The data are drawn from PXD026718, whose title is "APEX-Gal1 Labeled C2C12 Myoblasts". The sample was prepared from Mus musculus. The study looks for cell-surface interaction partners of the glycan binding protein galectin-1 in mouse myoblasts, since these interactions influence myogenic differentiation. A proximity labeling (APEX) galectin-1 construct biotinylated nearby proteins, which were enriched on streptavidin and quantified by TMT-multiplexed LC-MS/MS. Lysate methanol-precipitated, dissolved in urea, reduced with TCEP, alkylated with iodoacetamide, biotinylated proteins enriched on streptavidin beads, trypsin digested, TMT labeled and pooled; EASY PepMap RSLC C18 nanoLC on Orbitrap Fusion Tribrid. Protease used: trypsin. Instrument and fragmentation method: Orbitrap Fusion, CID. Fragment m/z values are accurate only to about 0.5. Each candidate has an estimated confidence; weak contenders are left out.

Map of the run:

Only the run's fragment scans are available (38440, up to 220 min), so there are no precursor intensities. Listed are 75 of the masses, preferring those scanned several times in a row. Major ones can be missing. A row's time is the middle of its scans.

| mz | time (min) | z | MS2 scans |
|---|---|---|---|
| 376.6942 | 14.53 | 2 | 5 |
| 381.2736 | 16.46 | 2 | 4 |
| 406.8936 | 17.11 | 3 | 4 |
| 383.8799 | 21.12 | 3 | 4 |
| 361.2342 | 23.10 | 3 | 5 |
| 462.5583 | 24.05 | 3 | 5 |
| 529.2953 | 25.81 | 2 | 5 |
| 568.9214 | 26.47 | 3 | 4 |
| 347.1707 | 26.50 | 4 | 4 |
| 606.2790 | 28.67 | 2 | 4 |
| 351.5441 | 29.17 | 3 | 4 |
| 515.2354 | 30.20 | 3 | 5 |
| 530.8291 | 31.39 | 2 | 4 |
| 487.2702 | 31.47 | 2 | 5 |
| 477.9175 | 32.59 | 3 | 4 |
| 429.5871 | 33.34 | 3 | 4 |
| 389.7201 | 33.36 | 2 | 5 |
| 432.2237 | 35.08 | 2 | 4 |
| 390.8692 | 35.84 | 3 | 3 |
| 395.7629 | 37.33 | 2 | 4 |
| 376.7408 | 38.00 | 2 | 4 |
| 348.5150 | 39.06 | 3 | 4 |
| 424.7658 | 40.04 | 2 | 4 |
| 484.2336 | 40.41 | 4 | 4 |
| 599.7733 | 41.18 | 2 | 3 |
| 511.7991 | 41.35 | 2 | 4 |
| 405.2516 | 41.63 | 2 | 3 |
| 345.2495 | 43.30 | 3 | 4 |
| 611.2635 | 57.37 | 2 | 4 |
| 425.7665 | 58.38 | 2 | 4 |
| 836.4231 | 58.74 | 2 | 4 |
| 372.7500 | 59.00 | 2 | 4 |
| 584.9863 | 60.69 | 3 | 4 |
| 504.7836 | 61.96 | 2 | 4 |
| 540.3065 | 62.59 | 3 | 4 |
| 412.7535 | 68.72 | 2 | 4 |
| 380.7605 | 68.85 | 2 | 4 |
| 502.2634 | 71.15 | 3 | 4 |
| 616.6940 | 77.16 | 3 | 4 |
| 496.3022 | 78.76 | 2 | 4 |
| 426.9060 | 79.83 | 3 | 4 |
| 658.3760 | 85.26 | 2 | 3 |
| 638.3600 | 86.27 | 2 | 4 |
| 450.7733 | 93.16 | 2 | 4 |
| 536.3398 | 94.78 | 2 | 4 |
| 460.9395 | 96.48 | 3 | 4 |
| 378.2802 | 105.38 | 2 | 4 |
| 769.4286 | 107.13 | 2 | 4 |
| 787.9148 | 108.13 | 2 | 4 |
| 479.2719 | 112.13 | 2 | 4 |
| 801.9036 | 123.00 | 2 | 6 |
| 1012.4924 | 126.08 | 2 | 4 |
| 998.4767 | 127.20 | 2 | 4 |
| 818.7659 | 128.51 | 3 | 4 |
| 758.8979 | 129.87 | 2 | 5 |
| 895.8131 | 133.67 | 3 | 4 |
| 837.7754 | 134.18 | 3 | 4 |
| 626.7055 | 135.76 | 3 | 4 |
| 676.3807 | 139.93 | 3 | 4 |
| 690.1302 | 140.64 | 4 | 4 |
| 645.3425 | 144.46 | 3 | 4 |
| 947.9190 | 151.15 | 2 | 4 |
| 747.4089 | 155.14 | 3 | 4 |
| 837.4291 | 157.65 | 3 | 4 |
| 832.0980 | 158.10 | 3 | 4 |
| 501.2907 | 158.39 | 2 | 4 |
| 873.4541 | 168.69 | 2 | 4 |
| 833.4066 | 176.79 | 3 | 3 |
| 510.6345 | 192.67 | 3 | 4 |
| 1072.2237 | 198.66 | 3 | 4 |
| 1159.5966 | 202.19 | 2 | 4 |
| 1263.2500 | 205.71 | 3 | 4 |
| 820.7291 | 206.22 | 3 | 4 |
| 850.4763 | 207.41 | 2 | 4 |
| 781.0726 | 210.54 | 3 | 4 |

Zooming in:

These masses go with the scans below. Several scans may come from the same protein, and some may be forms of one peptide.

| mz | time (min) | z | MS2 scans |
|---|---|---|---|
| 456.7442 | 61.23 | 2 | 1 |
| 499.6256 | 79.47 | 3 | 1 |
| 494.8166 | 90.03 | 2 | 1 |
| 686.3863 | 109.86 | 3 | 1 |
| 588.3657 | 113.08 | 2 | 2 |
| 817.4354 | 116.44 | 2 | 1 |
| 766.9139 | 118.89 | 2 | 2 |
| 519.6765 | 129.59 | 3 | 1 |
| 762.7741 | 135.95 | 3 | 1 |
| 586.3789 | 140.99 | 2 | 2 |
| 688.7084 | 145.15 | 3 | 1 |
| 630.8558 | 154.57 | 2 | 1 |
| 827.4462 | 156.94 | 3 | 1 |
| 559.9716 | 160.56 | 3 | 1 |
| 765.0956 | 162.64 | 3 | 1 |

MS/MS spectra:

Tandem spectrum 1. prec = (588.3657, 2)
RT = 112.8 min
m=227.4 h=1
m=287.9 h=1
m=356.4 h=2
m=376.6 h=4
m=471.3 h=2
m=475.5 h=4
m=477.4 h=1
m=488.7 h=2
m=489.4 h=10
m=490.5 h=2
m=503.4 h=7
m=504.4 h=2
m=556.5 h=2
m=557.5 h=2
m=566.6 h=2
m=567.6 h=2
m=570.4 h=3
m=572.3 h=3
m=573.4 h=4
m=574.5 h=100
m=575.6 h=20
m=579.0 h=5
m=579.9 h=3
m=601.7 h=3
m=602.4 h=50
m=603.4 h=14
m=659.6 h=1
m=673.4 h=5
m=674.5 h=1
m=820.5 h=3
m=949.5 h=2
Fragment annotation: y1 (376.6), y2 (477.4), y3 (574.5), y4 (673.4), y5 (820.5), b3 (356.4), b4 (503.4), b5 (602.4), y3-H2O (556.5), b4 isotope (504.4), y3 isotope (575.6), b5 isotope (603.4), y4 isotope (674.5)
Best hit: IIEFVPTK[TMT6plex]
Reliability: 0.99
From: Acetyl-CoA carboxylase 1 (Acaca, Q5SWU9)

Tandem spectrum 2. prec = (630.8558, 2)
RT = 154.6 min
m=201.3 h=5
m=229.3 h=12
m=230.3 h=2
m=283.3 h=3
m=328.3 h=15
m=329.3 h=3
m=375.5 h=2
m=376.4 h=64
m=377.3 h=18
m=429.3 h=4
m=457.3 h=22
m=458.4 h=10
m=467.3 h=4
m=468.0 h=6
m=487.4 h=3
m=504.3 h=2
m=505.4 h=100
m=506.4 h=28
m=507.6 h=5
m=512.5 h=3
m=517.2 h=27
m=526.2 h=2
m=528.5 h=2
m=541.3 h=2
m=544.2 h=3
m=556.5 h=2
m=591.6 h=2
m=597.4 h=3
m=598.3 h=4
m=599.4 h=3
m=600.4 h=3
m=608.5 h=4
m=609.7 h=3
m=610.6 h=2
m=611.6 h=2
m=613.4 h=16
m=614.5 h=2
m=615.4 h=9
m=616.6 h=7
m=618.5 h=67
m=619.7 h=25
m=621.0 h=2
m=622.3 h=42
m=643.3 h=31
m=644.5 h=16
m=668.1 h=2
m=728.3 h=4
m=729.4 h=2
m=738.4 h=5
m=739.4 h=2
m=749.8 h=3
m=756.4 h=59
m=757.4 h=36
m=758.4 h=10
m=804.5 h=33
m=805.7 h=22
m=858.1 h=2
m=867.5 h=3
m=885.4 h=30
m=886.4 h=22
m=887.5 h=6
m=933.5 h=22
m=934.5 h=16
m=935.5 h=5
Fragment annotation: y1 (376.4), y2 (505.4), y3 (618.5), y4 (804.5), y5 (933.5), y6++ (517.2), b2 (229.3), b3 (328.3), b4 (457.3), b5 (643.3), b6 (756.4), b7 (885.4), y2-H2O (487.4), y3-H2O (600.4), b6-H2O (738.4), b7-H2O (867.5), a2 (201.3), a4 (429.3), a5 (615.4), precursor-H2O++ (622.3), y1 isotope (377.3), y2 isotope (506.4), b5 isotope (644.5), b6-H2O isotope (739.4), b6 isotope (757.4), b7 isotope (886.4), y5 isotope (934.5)
Best hit: DLVEWLEK[TMT6plex]
Reliability: 0.99
From: Acetyl-CoA carboxylase 1 (Acaca, Q5SWU9)

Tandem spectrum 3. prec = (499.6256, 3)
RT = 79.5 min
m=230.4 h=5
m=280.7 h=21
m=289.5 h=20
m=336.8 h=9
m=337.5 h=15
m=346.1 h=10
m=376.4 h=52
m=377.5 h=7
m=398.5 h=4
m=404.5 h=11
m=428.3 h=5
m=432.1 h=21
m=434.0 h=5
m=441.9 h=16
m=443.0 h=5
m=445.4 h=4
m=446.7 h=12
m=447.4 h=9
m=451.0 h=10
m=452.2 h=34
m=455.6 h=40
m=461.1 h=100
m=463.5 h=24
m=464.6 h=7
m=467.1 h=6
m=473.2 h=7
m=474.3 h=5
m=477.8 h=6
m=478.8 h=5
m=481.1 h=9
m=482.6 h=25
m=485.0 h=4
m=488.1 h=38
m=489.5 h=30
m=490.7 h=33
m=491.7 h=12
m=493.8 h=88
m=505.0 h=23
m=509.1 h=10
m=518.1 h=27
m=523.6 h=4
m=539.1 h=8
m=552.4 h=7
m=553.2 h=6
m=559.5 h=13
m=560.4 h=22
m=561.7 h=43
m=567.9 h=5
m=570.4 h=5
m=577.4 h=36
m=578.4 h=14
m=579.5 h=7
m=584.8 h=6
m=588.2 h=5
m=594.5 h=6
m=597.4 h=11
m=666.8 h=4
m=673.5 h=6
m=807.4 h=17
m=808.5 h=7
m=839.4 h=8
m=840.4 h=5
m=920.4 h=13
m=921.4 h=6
Fragment annotation: y1 (376.4), y2 (463.5), y3 (577.4), y3++ (289.5), y6++ (451.0), b6 (597.4), b8 (807.4), b8++ (404.5), b9 (920.4), b9++ (461.1), b10++ (518.1), b11++ (561.7), y2-H2O (445.4), y3-H2O (559.5), y3-NH3 (560.4), y4-NH3 (673.5), y6-H2O++ (441.9), b10-H2O++ (509.1), precursor-H2O+++ (493.8), y1 isotope (377.5), y2 isotope (464.6), y3 isotope (578.4), b8 isotope (808.5), b9 isotope (921.4)
Best hit: SVHSSVPLLNSK[TMT6plex]
Reliability: 0.55
From: Acetyl-CoA carboxylase 1 (Acaca, Q5SWU9), if the peptide is right

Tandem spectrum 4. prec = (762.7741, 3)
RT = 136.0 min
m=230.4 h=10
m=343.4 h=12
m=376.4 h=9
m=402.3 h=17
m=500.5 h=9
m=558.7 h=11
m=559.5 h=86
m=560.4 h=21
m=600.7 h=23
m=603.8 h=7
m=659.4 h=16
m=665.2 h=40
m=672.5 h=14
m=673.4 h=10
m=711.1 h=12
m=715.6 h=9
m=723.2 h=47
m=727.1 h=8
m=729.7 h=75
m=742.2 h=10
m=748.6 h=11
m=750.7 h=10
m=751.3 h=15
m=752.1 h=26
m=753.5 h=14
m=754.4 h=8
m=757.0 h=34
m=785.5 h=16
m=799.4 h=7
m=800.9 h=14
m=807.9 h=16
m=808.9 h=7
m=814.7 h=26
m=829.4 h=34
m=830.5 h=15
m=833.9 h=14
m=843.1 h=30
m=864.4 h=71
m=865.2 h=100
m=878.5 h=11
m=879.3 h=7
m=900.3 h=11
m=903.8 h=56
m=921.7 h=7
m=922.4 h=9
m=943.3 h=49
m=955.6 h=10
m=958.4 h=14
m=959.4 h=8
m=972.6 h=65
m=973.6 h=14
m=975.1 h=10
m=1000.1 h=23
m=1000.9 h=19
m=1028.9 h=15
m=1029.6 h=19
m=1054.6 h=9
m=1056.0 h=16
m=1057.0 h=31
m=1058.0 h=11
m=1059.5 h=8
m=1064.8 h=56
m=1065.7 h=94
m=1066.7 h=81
Fragment annotation: y3 (402.3), y6 (659.4), y8 (829.4), y9 (958.4), y11++ (723.2), y13++ (807.9), y14++ (864.4), y15++ (922.4), y16++ (972.6), b1 (343.4), b3 (559.5), b4 (672.5), b5 (785.5), b7++ (600.7), b8++ (665.2), b9++ (729.7), b12++ (843.1), b13++ (878.5), b14++ (943.3), b15++ (1000.1), b16++ (1057.0), b11++ or a6 (814.7), precursor-H2O+++ (757.0), b3 isotope (560.4), y8 isotope (830.5), y9 isotope (959.4)
Best hit: [TMT6plex]-ITDIIGK[TMT6plex]EEGLGAENLR
Reliability: 0.99
From: Acetyl-CoA carboxylase 1 (Acaca, Q5SWU9)

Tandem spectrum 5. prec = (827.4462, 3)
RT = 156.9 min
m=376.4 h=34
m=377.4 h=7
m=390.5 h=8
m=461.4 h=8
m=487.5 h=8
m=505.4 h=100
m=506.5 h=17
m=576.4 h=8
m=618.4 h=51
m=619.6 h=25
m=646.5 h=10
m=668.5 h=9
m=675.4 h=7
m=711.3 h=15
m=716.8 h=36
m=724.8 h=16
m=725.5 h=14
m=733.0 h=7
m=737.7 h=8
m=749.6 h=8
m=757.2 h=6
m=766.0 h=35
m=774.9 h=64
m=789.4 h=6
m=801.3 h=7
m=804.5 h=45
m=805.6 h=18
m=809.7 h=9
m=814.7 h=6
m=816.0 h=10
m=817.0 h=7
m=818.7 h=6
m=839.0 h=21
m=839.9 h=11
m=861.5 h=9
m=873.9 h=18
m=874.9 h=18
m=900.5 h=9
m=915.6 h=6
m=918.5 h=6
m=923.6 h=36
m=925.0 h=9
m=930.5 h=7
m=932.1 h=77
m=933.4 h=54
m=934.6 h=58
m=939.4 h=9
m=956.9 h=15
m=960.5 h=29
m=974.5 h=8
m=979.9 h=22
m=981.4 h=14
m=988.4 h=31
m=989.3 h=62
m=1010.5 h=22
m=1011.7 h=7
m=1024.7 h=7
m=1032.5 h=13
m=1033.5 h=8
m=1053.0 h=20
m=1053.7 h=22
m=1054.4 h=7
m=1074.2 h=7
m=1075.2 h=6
Compared with scan 2, the neutral mass is about 1219.62 Da heavier. The peaks in common include scan 2's y1, y2, y3, y4 and y5.
Fragment annotation: y1 (376.4), y2 (505.4), y3 (618.4), y4 (804.5), y5 (933.4), y6 (1032.5), y9++ (809.7), y11++ (923.6), y12++ (981.4), y13++ (1074.2), y13+++ (716.8), b9++ (668.5), b10++ (724.8), b12++ (839.0), b13++ (932.1), b14++ (988.4), b15++ (1053.0), y2-H2O (487.5), y5-H2O (915.6), y1 isotope (377.4), y2 isotope (506.5), y4 isotope (805.6), y6 isotope (1033.5)
Best hit: AYVWDNNK[TMT6plex]DLVEWLEK[TMT6plex]
Reliability: 0.99
From: Acetyl-CoA carboxylase 1 (Acaca, Q5SWU9)

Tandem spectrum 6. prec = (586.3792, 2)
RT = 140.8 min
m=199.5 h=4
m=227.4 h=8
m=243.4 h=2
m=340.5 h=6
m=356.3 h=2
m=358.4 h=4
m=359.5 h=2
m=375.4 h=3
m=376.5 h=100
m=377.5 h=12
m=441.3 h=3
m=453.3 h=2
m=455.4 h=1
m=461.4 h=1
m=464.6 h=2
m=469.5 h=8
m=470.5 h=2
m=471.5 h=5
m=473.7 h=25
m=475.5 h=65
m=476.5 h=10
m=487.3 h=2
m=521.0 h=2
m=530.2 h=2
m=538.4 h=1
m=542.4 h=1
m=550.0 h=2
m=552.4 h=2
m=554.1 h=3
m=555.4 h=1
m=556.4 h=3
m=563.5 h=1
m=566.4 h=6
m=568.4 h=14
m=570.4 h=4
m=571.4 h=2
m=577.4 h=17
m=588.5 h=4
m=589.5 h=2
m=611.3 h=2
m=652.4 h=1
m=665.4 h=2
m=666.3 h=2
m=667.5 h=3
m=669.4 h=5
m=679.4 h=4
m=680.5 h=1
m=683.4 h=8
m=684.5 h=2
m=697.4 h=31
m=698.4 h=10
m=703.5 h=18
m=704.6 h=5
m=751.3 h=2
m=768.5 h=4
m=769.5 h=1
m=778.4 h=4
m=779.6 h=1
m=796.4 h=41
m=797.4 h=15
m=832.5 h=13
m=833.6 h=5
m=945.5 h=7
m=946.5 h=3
Fragment annotation: y1 (376.5), y2 (475.5), y3 (588.5), y4 (703.5), y5 (832.5), y6 (945.5), y6++ (473.7), b2 (227.4), b3 (340.5), b4 (469.5), b6 (697.4), b7 (796.4), y1-H2O (358.4), y3-H2O (570.4), b5-H2O (566.4), b6-H2O (679.4), b7-H2O (778.4), a4 (441.3), a5 (556.4), precursor-H2O++ (577.4), y1 isotope (377.5), b4 isotope (470.5), y2 isotope (476.5), y3 isotope (589.5), b6-H2O isotope (680.5), b6 isotope (698.4), y4 isotope (704.6), b7-H2O isotope (779.6), b7 isotope (797.4), y5 isotope (833.6), y6 isotope (946.5)
Best hit: LLLEDLVK[TMT6plex]
Reliability: 0.99
From: Acetyl-CoA carboxylase 1 (Acaca, Q5SWU9)

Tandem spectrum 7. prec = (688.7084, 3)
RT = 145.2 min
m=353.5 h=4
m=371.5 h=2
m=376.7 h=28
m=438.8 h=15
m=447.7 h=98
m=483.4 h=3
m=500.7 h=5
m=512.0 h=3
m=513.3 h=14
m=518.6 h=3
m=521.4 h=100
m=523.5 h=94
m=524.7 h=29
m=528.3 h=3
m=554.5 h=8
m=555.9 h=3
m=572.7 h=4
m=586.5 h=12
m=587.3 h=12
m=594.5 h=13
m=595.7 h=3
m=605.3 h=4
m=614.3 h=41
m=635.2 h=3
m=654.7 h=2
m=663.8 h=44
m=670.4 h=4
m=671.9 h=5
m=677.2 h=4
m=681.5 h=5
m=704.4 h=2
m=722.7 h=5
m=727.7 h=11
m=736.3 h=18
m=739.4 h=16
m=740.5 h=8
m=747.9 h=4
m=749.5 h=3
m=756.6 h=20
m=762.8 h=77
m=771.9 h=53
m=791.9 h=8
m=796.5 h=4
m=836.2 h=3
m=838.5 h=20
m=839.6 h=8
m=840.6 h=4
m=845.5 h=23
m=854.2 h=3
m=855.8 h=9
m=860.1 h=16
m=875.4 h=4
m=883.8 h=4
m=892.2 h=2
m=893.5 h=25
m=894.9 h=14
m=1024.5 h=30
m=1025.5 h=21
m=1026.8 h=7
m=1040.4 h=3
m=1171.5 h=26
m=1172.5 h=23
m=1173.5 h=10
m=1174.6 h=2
Fragment annotation: y2 (523.5), y3 (594.5), y4 (681.5), y5 (796.5), y6 (893.5), y6++ (447.7), y8++ (614.3), y9++ (663.8), y10++ (727.7), y12++ (791.9), y13++ (855.8), b4 (483.4), b5 (554.5), b7 (739.4), b8 (838.5), b9 (1024.5), b9++ (513.3), b10 (1171.5), b10++ (586.5), b13++ (736.3), b14++ (771.9), y6-H2O (875.4), b7 isotope (740.5), b8 isotope (839.6), b9 isotope (1025.5), b10 isotope (1172.5)
Best hit: IIQQAGQVWFPDSAFK[TMT6plex]
Reliability: 0.99
From: Acetyl-CoA carboxylase 1 (Acaca, Q5SWU9)

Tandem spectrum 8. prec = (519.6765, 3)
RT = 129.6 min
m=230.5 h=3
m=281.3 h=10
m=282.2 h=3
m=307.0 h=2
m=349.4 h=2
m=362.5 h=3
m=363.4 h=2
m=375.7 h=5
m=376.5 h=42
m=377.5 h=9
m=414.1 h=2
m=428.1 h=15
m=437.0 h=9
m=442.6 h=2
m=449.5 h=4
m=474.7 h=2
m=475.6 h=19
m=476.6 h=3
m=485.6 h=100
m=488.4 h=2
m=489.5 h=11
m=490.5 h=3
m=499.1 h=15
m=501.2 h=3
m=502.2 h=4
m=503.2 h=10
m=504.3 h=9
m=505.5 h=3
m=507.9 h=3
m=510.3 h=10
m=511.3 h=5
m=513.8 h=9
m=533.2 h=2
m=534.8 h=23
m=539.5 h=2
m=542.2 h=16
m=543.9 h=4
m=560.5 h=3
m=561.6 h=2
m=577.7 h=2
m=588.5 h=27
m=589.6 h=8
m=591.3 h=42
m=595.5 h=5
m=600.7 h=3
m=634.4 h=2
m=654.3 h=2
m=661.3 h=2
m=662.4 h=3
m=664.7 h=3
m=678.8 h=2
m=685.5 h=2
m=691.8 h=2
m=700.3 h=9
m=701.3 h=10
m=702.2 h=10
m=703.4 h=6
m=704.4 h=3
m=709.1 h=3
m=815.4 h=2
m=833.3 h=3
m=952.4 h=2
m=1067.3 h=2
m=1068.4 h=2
Relative to scan 6, the neutral mass is about 385.26 Da heavier. Recurring here: that scan's y1, y2, y3 and y4.
Fragment annotation: y1 (376.5), y2 (475.6), y3 (588.5), y4 (703.4), b5++ (428.1), b6++ (485.6), b7++ (542.2), b8++ (591.3), b3-NH3 (595.5), precursor-H2O+++ (513.8), y1 isotope (377.5), y2 isotope (476.6), y3 isotope (589.6), y4 isotope (704.4)
Best hit: [TMT6plex]-RLLLEDLVK[TMT6plex]
Reliability: 0.99
From: Acetyl-CoA carboxylase 1 (Acaca, Q5SWU9)

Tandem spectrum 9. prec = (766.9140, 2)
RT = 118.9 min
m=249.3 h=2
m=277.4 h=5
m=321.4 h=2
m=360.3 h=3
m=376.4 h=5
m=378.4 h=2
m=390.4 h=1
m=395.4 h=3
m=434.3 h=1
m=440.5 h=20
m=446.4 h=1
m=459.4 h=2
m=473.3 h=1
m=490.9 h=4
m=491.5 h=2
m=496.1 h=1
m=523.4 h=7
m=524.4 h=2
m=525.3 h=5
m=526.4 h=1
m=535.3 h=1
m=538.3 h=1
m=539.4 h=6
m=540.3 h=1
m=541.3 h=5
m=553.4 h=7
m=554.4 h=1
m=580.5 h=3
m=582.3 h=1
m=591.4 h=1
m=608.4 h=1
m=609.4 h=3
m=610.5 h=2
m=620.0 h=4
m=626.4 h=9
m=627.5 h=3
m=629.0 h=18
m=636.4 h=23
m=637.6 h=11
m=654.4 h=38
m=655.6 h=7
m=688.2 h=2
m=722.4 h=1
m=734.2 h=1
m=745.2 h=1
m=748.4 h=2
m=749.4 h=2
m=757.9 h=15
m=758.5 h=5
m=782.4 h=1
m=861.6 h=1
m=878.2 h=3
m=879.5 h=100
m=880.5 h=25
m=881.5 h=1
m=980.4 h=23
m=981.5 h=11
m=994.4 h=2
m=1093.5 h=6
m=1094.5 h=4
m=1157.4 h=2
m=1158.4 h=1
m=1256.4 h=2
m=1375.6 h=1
Fragment annotation: y1 (376.4), y2 (539.4), y6 (980.4), y6++ (490.9), y7 (1093.5), y8++ (629.0), b2 (277.4), b4 (553.4), b8 (994.4), b9 (1157.4), y8-H2O++ (620.0), a2 (249.3), a4 (525.3), a5 (626.4), y5++ or b3 (440.5), b5-H2O or y3-H2O (636.4), y3 or b5 (654.4), y5 or b7 (879.5), precursor-H2O++ (757.9), y2 isotope (540.3), b4 isotope (554.4), y6 isotope (981.5), y7 isotope (1094.5), b9 isotope (1158.4)
Best hit: YLYLTPQDYK[TMT6plex]
Reliability: 0.99
From: Acetyl-CoA carboxylase 1 (Acaca, Q5SWU9)

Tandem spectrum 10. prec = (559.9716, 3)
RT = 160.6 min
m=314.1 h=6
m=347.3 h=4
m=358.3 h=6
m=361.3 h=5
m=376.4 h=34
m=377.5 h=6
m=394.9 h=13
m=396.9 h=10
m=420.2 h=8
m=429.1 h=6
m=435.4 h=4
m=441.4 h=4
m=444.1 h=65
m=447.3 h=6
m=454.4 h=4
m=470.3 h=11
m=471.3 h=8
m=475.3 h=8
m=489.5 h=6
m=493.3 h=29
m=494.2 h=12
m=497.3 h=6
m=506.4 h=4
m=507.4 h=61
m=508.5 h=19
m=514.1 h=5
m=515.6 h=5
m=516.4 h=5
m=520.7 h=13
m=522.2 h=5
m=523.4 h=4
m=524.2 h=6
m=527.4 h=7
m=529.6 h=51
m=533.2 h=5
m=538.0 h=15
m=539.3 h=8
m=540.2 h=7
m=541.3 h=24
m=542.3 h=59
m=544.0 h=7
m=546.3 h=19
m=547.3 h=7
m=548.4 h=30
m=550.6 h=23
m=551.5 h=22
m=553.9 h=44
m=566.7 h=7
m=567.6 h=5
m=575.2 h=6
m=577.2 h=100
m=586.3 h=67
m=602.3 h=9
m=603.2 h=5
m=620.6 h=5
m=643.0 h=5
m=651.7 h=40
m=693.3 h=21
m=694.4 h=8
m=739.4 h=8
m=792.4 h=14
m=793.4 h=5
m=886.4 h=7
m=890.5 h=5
Fragment annotation: y2 (361.3), y3 (475.3), y4 (546.3), y5 (693.3), y6 (792.4), y6++ (396.9), y7++ (470.3), b5 (739.4), b6 (886.4), b6++ (444.1), b7++ (493.3), b9++ (602.3), precursor-H2O+++ (553.9), y4 isotope (547.3), y5 isotope (694.4), y6 isotope (793.4)
Best hit: [TMT6plex]-EGLPLM[Oxidation]VFANWR
Reliability: 0.99
From: Acetyl-CoA carboxylase 1 (Acaca, Q5SWU9)

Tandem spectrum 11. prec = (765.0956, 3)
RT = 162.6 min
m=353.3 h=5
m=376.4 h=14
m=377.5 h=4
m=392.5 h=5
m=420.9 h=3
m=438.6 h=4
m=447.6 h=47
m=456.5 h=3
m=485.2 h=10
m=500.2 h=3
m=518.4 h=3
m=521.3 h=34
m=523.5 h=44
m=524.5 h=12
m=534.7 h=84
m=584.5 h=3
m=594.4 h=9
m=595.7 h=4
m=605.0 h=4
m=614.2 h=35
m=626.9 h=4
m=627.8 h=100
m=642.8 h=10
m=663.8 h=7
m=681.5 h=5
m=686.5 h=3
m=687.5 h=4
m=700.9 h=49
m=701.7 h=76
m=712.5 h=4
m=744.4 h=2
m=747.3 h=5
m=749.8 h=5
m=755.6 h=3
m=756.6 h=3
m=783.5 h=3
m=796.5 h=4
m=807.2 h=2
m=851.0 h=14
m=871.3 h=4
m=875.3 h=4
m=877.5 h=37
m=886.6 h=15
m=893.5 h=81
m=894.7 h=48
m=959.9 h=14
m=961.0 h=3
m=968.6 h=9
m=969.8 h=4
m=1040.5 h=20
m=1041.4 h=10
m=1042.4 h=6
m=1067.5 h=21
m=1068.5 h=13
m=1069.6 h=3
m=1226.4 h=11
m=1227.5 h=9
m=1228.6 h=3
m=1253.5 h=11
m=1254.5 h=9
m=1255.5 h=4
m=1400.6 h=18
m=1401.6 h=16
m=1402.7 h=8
Relative to scan 7, this peptide measures about 229.16 Da heavier. The peaks in common include scan 7's y2, y3, y4, y5, y6, y6++ and y8++. Moved by the same mass: that scan's b4 to 712.5, b5 to 783.5, b7 to 968.6, b8 to 1067.5, b9 to 1253.5.
Fragment annotation: y1 (376.4), y2 (523.5), y3 (594.4), y4 (681.5), y5 (796.5), y6 (893.5), y6++ (447.6), y7 (1040.5), y8 (1226.4), y8++ (614.2), b3 (584.5), b4 (712.5), b5 (783.5), b7 (968.6), b8 (1067.5), b8++ (534.7), b9 (1253.5), b9++ (627.8), b10 (1400.6), b10++ (700.9), b15++ (959.9), y6-H2O (875.3), y1 isotope (377.5), y2 isotope (524.5), b7 isotope (969.8), y7 isotope (1041.4), b8 isotope (1068.5), y8 isotope (1227.5), b9 isotope (1254.5), b10 isotope (1401.6)
Best hit: [TMT6plex]-IIQQAGQVWFPDSAFK[TMT6plex]
Reliability: 0.99
From: Acetyl-CoA carboxylase 1 (Acaca, Q5SWU9)

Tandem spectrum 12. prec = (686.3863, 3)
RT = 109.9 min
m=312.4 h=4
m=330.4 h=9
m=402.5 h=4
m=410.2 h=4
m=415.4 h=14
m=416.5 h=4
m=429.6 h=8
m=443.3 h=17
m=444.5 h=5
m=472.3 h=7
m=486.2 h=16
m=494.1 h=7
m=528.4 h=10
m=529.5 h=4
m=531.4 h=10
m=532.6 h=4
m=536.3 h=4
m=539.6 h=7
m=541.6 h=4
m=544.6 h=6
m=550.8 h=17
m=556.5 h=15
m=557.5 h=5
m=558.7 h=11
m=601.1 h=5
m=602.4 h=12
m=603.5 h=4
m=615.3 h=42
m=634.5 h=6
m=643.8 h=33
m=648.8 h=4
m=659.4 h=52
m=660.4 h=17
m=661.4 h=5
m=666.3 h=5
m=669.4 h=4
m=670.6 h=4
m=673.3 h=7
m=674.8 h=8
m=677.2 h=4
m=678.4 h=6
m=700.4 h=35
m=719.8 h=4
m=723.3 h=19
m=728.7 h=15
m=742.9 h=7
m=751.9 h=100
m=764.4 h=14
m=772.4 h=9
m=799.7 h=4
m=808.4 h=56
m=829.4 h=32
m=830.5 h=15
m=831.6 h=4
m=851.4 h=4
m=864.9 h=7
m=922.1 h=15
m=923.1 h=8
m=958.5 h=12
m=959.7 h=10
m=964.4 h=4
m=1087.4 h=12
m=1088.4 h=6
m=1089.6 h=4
Compared with scan 4, the neutral mass is about 229.16 Da lighter. Shared peaks include scan 4's y3, y6, y8, y9, y11++ and y15++. Moved by the same mass, divided by the ion's charge: scan 4's b4 to 443.3, b5 to 556.5, b7++ to 486.2, b8++ to 550.8, b12++ to 728.7.
Fragment annotation: y3 (402.5), y4 (531.4), y5 (602.4), y6 (659.4), y7 (772.4), y8 (829.4), y8++ (415.4), y9 (958.5), y10 (1087.4), y10++ (544.6), y11++ (723.3), y12++ (751.9), y13++ (808.4), y15++ (922.1), b4 (443.3), b5 (556.5), b7++ (486.2), b8++ (550.8), b10++ (643.8), b12++ (728.7), b13++ (764.4), a5 (528.4), y6++ or b3 (330.4), b9++ or y15+++ (615.3), b4 isotope (444.5), y4 isotope (532.6), b5 isotope (557.5), y5 isotope (603.5), y6 isotope (660.4), y8 isotope (830.5), y10 isotope (1088.4)
Best hit: ITDIIGK[TMT6plex]EEGLGAENLR
Reliability: 0.99
From: Acetyl-CoA carboxylase 1 (Acaca, Q5SWU9)

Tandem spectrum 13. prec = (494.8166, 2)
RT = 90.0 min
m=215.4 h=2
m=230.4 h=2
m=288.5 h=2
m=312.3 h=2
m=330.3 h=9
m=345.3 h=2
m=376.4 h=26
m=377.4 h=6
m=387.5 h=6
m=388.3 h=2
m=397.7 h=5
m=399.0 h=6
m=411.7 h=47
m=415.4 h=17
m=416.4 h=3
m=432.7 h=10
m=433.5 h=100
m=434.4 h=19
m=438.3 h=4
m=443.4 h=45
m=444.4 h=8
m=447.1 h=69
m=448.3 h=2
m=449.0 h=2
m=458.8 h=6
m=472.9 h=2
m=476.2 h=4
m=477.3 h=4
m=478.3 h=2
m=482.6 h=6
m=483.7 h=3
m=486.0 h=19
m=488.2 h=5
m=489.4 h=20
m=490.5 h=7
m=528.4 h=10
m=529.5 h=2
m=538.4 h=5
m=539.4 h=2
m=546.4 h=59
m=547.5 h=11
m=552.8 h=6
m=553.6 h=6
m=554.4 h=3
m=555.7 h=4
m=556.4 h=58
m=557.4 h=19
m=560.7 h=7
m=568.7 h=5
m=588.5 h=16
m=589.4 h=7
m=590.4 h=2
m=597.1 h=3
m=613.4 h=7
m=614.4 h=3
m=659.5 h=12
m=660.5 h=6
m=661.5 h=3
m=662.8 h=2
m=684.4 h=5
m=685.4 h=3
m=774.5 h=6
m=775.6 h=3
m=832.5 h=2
Fragment annotation: y1 (376.4), y2 (433.5), y3 (546.4), y4 (659.5), y5 (774.5), b3 (330.3), b4 (443.4), b5 (556.4), b6 (613.4), y2-H2O (415.4), b3-H2O (312.3), b5-H2O (538.4), y3-H2O or a5 (528.4), precursor-H2O++ (486.0), y1 isotope (377.4), y2 isotope (434.4), b4 isotope (444.4), b5-H2O isotope (539.4), y3 isotope (547.5), b5 isotope (557.4), b6 isotope (614.4), y4 isotope (660.5), y5 isotope (775.6)
Best hit: ITDIIGK[TMT6plex]
Reliability: 0.99
From: Acetyl-CoA carboxylase 1 (Acaca, Q5SWU9) (or a close relative)

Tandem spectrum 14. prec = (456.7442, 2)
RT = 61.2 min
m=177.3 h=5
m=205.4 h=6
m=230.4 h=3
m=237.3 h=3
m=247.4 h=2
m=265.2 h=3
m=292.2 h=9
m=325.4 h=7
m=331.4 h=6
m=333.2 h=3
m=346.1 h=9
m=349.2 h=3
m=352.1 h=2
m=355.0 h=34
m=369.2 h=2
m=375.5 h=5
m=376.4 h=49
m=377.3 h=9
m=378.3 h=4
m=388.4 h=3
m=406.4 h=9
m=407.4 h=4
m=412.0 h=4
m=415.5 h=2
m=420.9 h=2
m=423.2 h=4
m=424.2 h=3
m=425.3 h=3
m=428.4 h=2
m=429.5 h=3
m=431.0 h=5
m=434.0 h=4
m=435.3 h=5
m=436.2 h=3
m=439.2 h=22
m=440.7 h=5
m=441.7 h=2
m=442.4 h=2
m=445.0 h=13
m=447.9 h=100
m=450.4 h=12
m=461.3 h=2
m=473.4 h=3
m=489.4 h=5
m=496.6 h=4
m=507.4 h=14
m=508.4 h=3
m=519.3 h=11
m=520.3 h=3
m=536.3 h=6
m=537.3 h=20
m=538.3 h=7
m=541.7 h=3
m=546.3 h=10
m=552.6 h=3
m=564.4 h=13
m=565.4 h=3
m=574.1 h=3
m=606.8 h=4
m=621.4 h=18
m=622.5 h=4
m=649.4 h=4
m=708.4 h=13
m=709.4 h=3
Fragment annotation: y1 (376.4), y2 (507.4), y3 (564.4), y4 (621.4), y5 (708.4), y5++ (355.0), b3 (292.2), b4 (349.2), b5 (406.4), b6 (537.3), y3-H2O (546.3), b6-H2O (519.3), precursor-H2O++ (447.9), y1 isotope (377.3), y2 isotope (508.4), b6-H2O isotope (520.3), b6 isotope (538.3), y3 isotope (565.4), y4 isotope (622.5), y5 isotope (709.4)
Best hit: GFSGGMK[TMT6plex]
Reliability: 0.99
From: Acetyl-CoA carboxylase 1 (Acaca, Q5SWU9) (or a close relative)

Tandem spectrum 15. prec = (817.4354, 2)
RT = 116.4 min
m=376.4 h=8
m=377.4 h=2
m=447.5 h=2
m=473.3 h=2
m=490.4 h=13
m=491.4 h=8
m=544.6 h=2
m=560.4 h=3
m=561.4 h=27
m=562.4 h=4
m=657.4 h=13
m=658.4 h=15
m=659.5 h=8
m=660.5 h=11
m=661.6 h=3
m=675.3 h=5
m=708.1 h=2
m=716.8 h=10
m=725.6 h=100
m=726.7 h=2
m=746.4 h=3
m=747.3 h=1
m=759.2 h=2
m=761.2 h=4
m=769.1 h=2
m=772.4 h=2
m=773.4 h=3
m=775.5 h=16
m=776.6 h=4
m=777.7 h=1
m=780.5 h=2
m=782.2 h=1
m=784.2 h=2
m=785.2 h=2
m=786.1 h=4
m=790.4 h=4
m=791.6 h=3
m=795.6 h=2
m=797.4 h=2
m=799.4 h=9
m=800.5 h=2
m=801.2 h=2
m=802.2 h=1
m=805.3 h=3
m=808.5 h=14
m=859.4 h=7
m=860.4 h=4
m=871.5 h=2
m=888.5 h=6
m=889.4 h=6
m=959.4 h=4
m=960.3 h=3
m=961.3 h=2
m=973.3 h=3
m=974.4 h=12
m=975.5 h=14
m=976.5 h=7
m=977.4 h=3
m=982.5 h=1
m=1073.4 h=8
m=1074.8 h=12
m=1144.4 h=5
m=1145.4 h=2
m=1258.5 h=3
Fragment annotation: y1 (376.4), y2 (490.4), y3 (561.4), y4 (660.5), y5 (775.5), y6 (888.5), y8 (1074.8), y11++ (725.6), b5 (560.4), b6 (675.3), b7 (746.4), b8 (859.4), b9 (974.4), b10 (1073.4), b11 (1144.4), b12 (1258.5), b6-H2O (657.4), precursor-H2O++ (808.5), y1 isotope (377.4), y3 isotope (562.4), y4 isotope (661.6), b7 isotope (747.3), y5 isotope (776.6), b8 isotope (860.4), b11 isotope (1145.4)
Best hit: LAPDYDALDVANK[TMT6plex]
Reliability: 0.99
From: Large ribosomal subunit protein uL23 (Rpl23a, P62751)

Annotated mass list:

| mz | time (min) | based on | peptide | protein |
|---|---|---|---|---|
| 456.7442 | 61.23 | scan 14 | GFSGGMK[TMT6plex] | Acaca (or a close relative) |
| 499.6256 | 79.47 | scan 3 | SVHSSVPLLNSK[TMT6plex] (uncertain) | Acaca, if the peptide is right |
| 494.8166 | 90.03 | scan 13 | ITDIIGK[TMT6plex] | Acaca (or a close relative) |
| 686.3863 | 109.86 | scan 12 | ITDIIGK[TMT6plex]EEGLGAENLR | Acaca |
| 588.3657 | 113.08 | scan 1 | IIEFVPTK[TMT6plex] | Acaca |
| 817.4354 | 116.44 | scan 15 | LAPDYDALDVANK[TMT6plex] | Rpl23a |
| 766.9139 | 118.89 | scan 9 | YLYLTPQDYK[TMT6plex] | Acaca |
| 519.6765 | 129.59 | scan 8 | [TMT6plex]-RLLLEDLVK[TMT6plex] | Acaca |
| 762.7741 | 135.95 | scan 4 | [TMT6plex]-ITDIIGK[TMT6plex]EEGLGAENLR | Acaca |
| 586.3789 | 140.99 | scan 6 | LLLEDLVK[TMT6plex] | Acaca |
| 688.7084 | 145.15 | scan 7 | IIQQAGQVWFPDSAFK[TMT6plex] | Acaca |
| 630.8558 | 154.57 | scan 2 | DLVEWLEK[TMT6plex] | Acaca |
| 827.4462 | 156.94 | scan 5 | AYVWDNNK[TMT6plex]DLVEWLEK[TMT6plex] | Acaca |
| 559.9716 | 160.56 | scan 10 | [TMT6plex]-EGLPLM[Oxidation]VFANWR | Acaca |
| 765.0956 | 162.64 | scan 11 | [TMT6plex]-IIQQAGQVWFPDSAFK[TMT6plex] | Acaca |

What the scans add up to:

- Scans 1, 2, 4, 5, 6, 7, 8, 9, 10, 11, 12, 13 and 14: 11 peptides of Acetyl-CoA carboxylase 1 (Acaca, Q5SWU9). These scans cover residues 1749-1758, 1781-1797, 1921-1928, 2009-2024, 2035-2053, 2220-2228 and 2260-2275 of its 2345 residues. 2 of the peptides could also come from a close relative. Scan 3 may belong here too.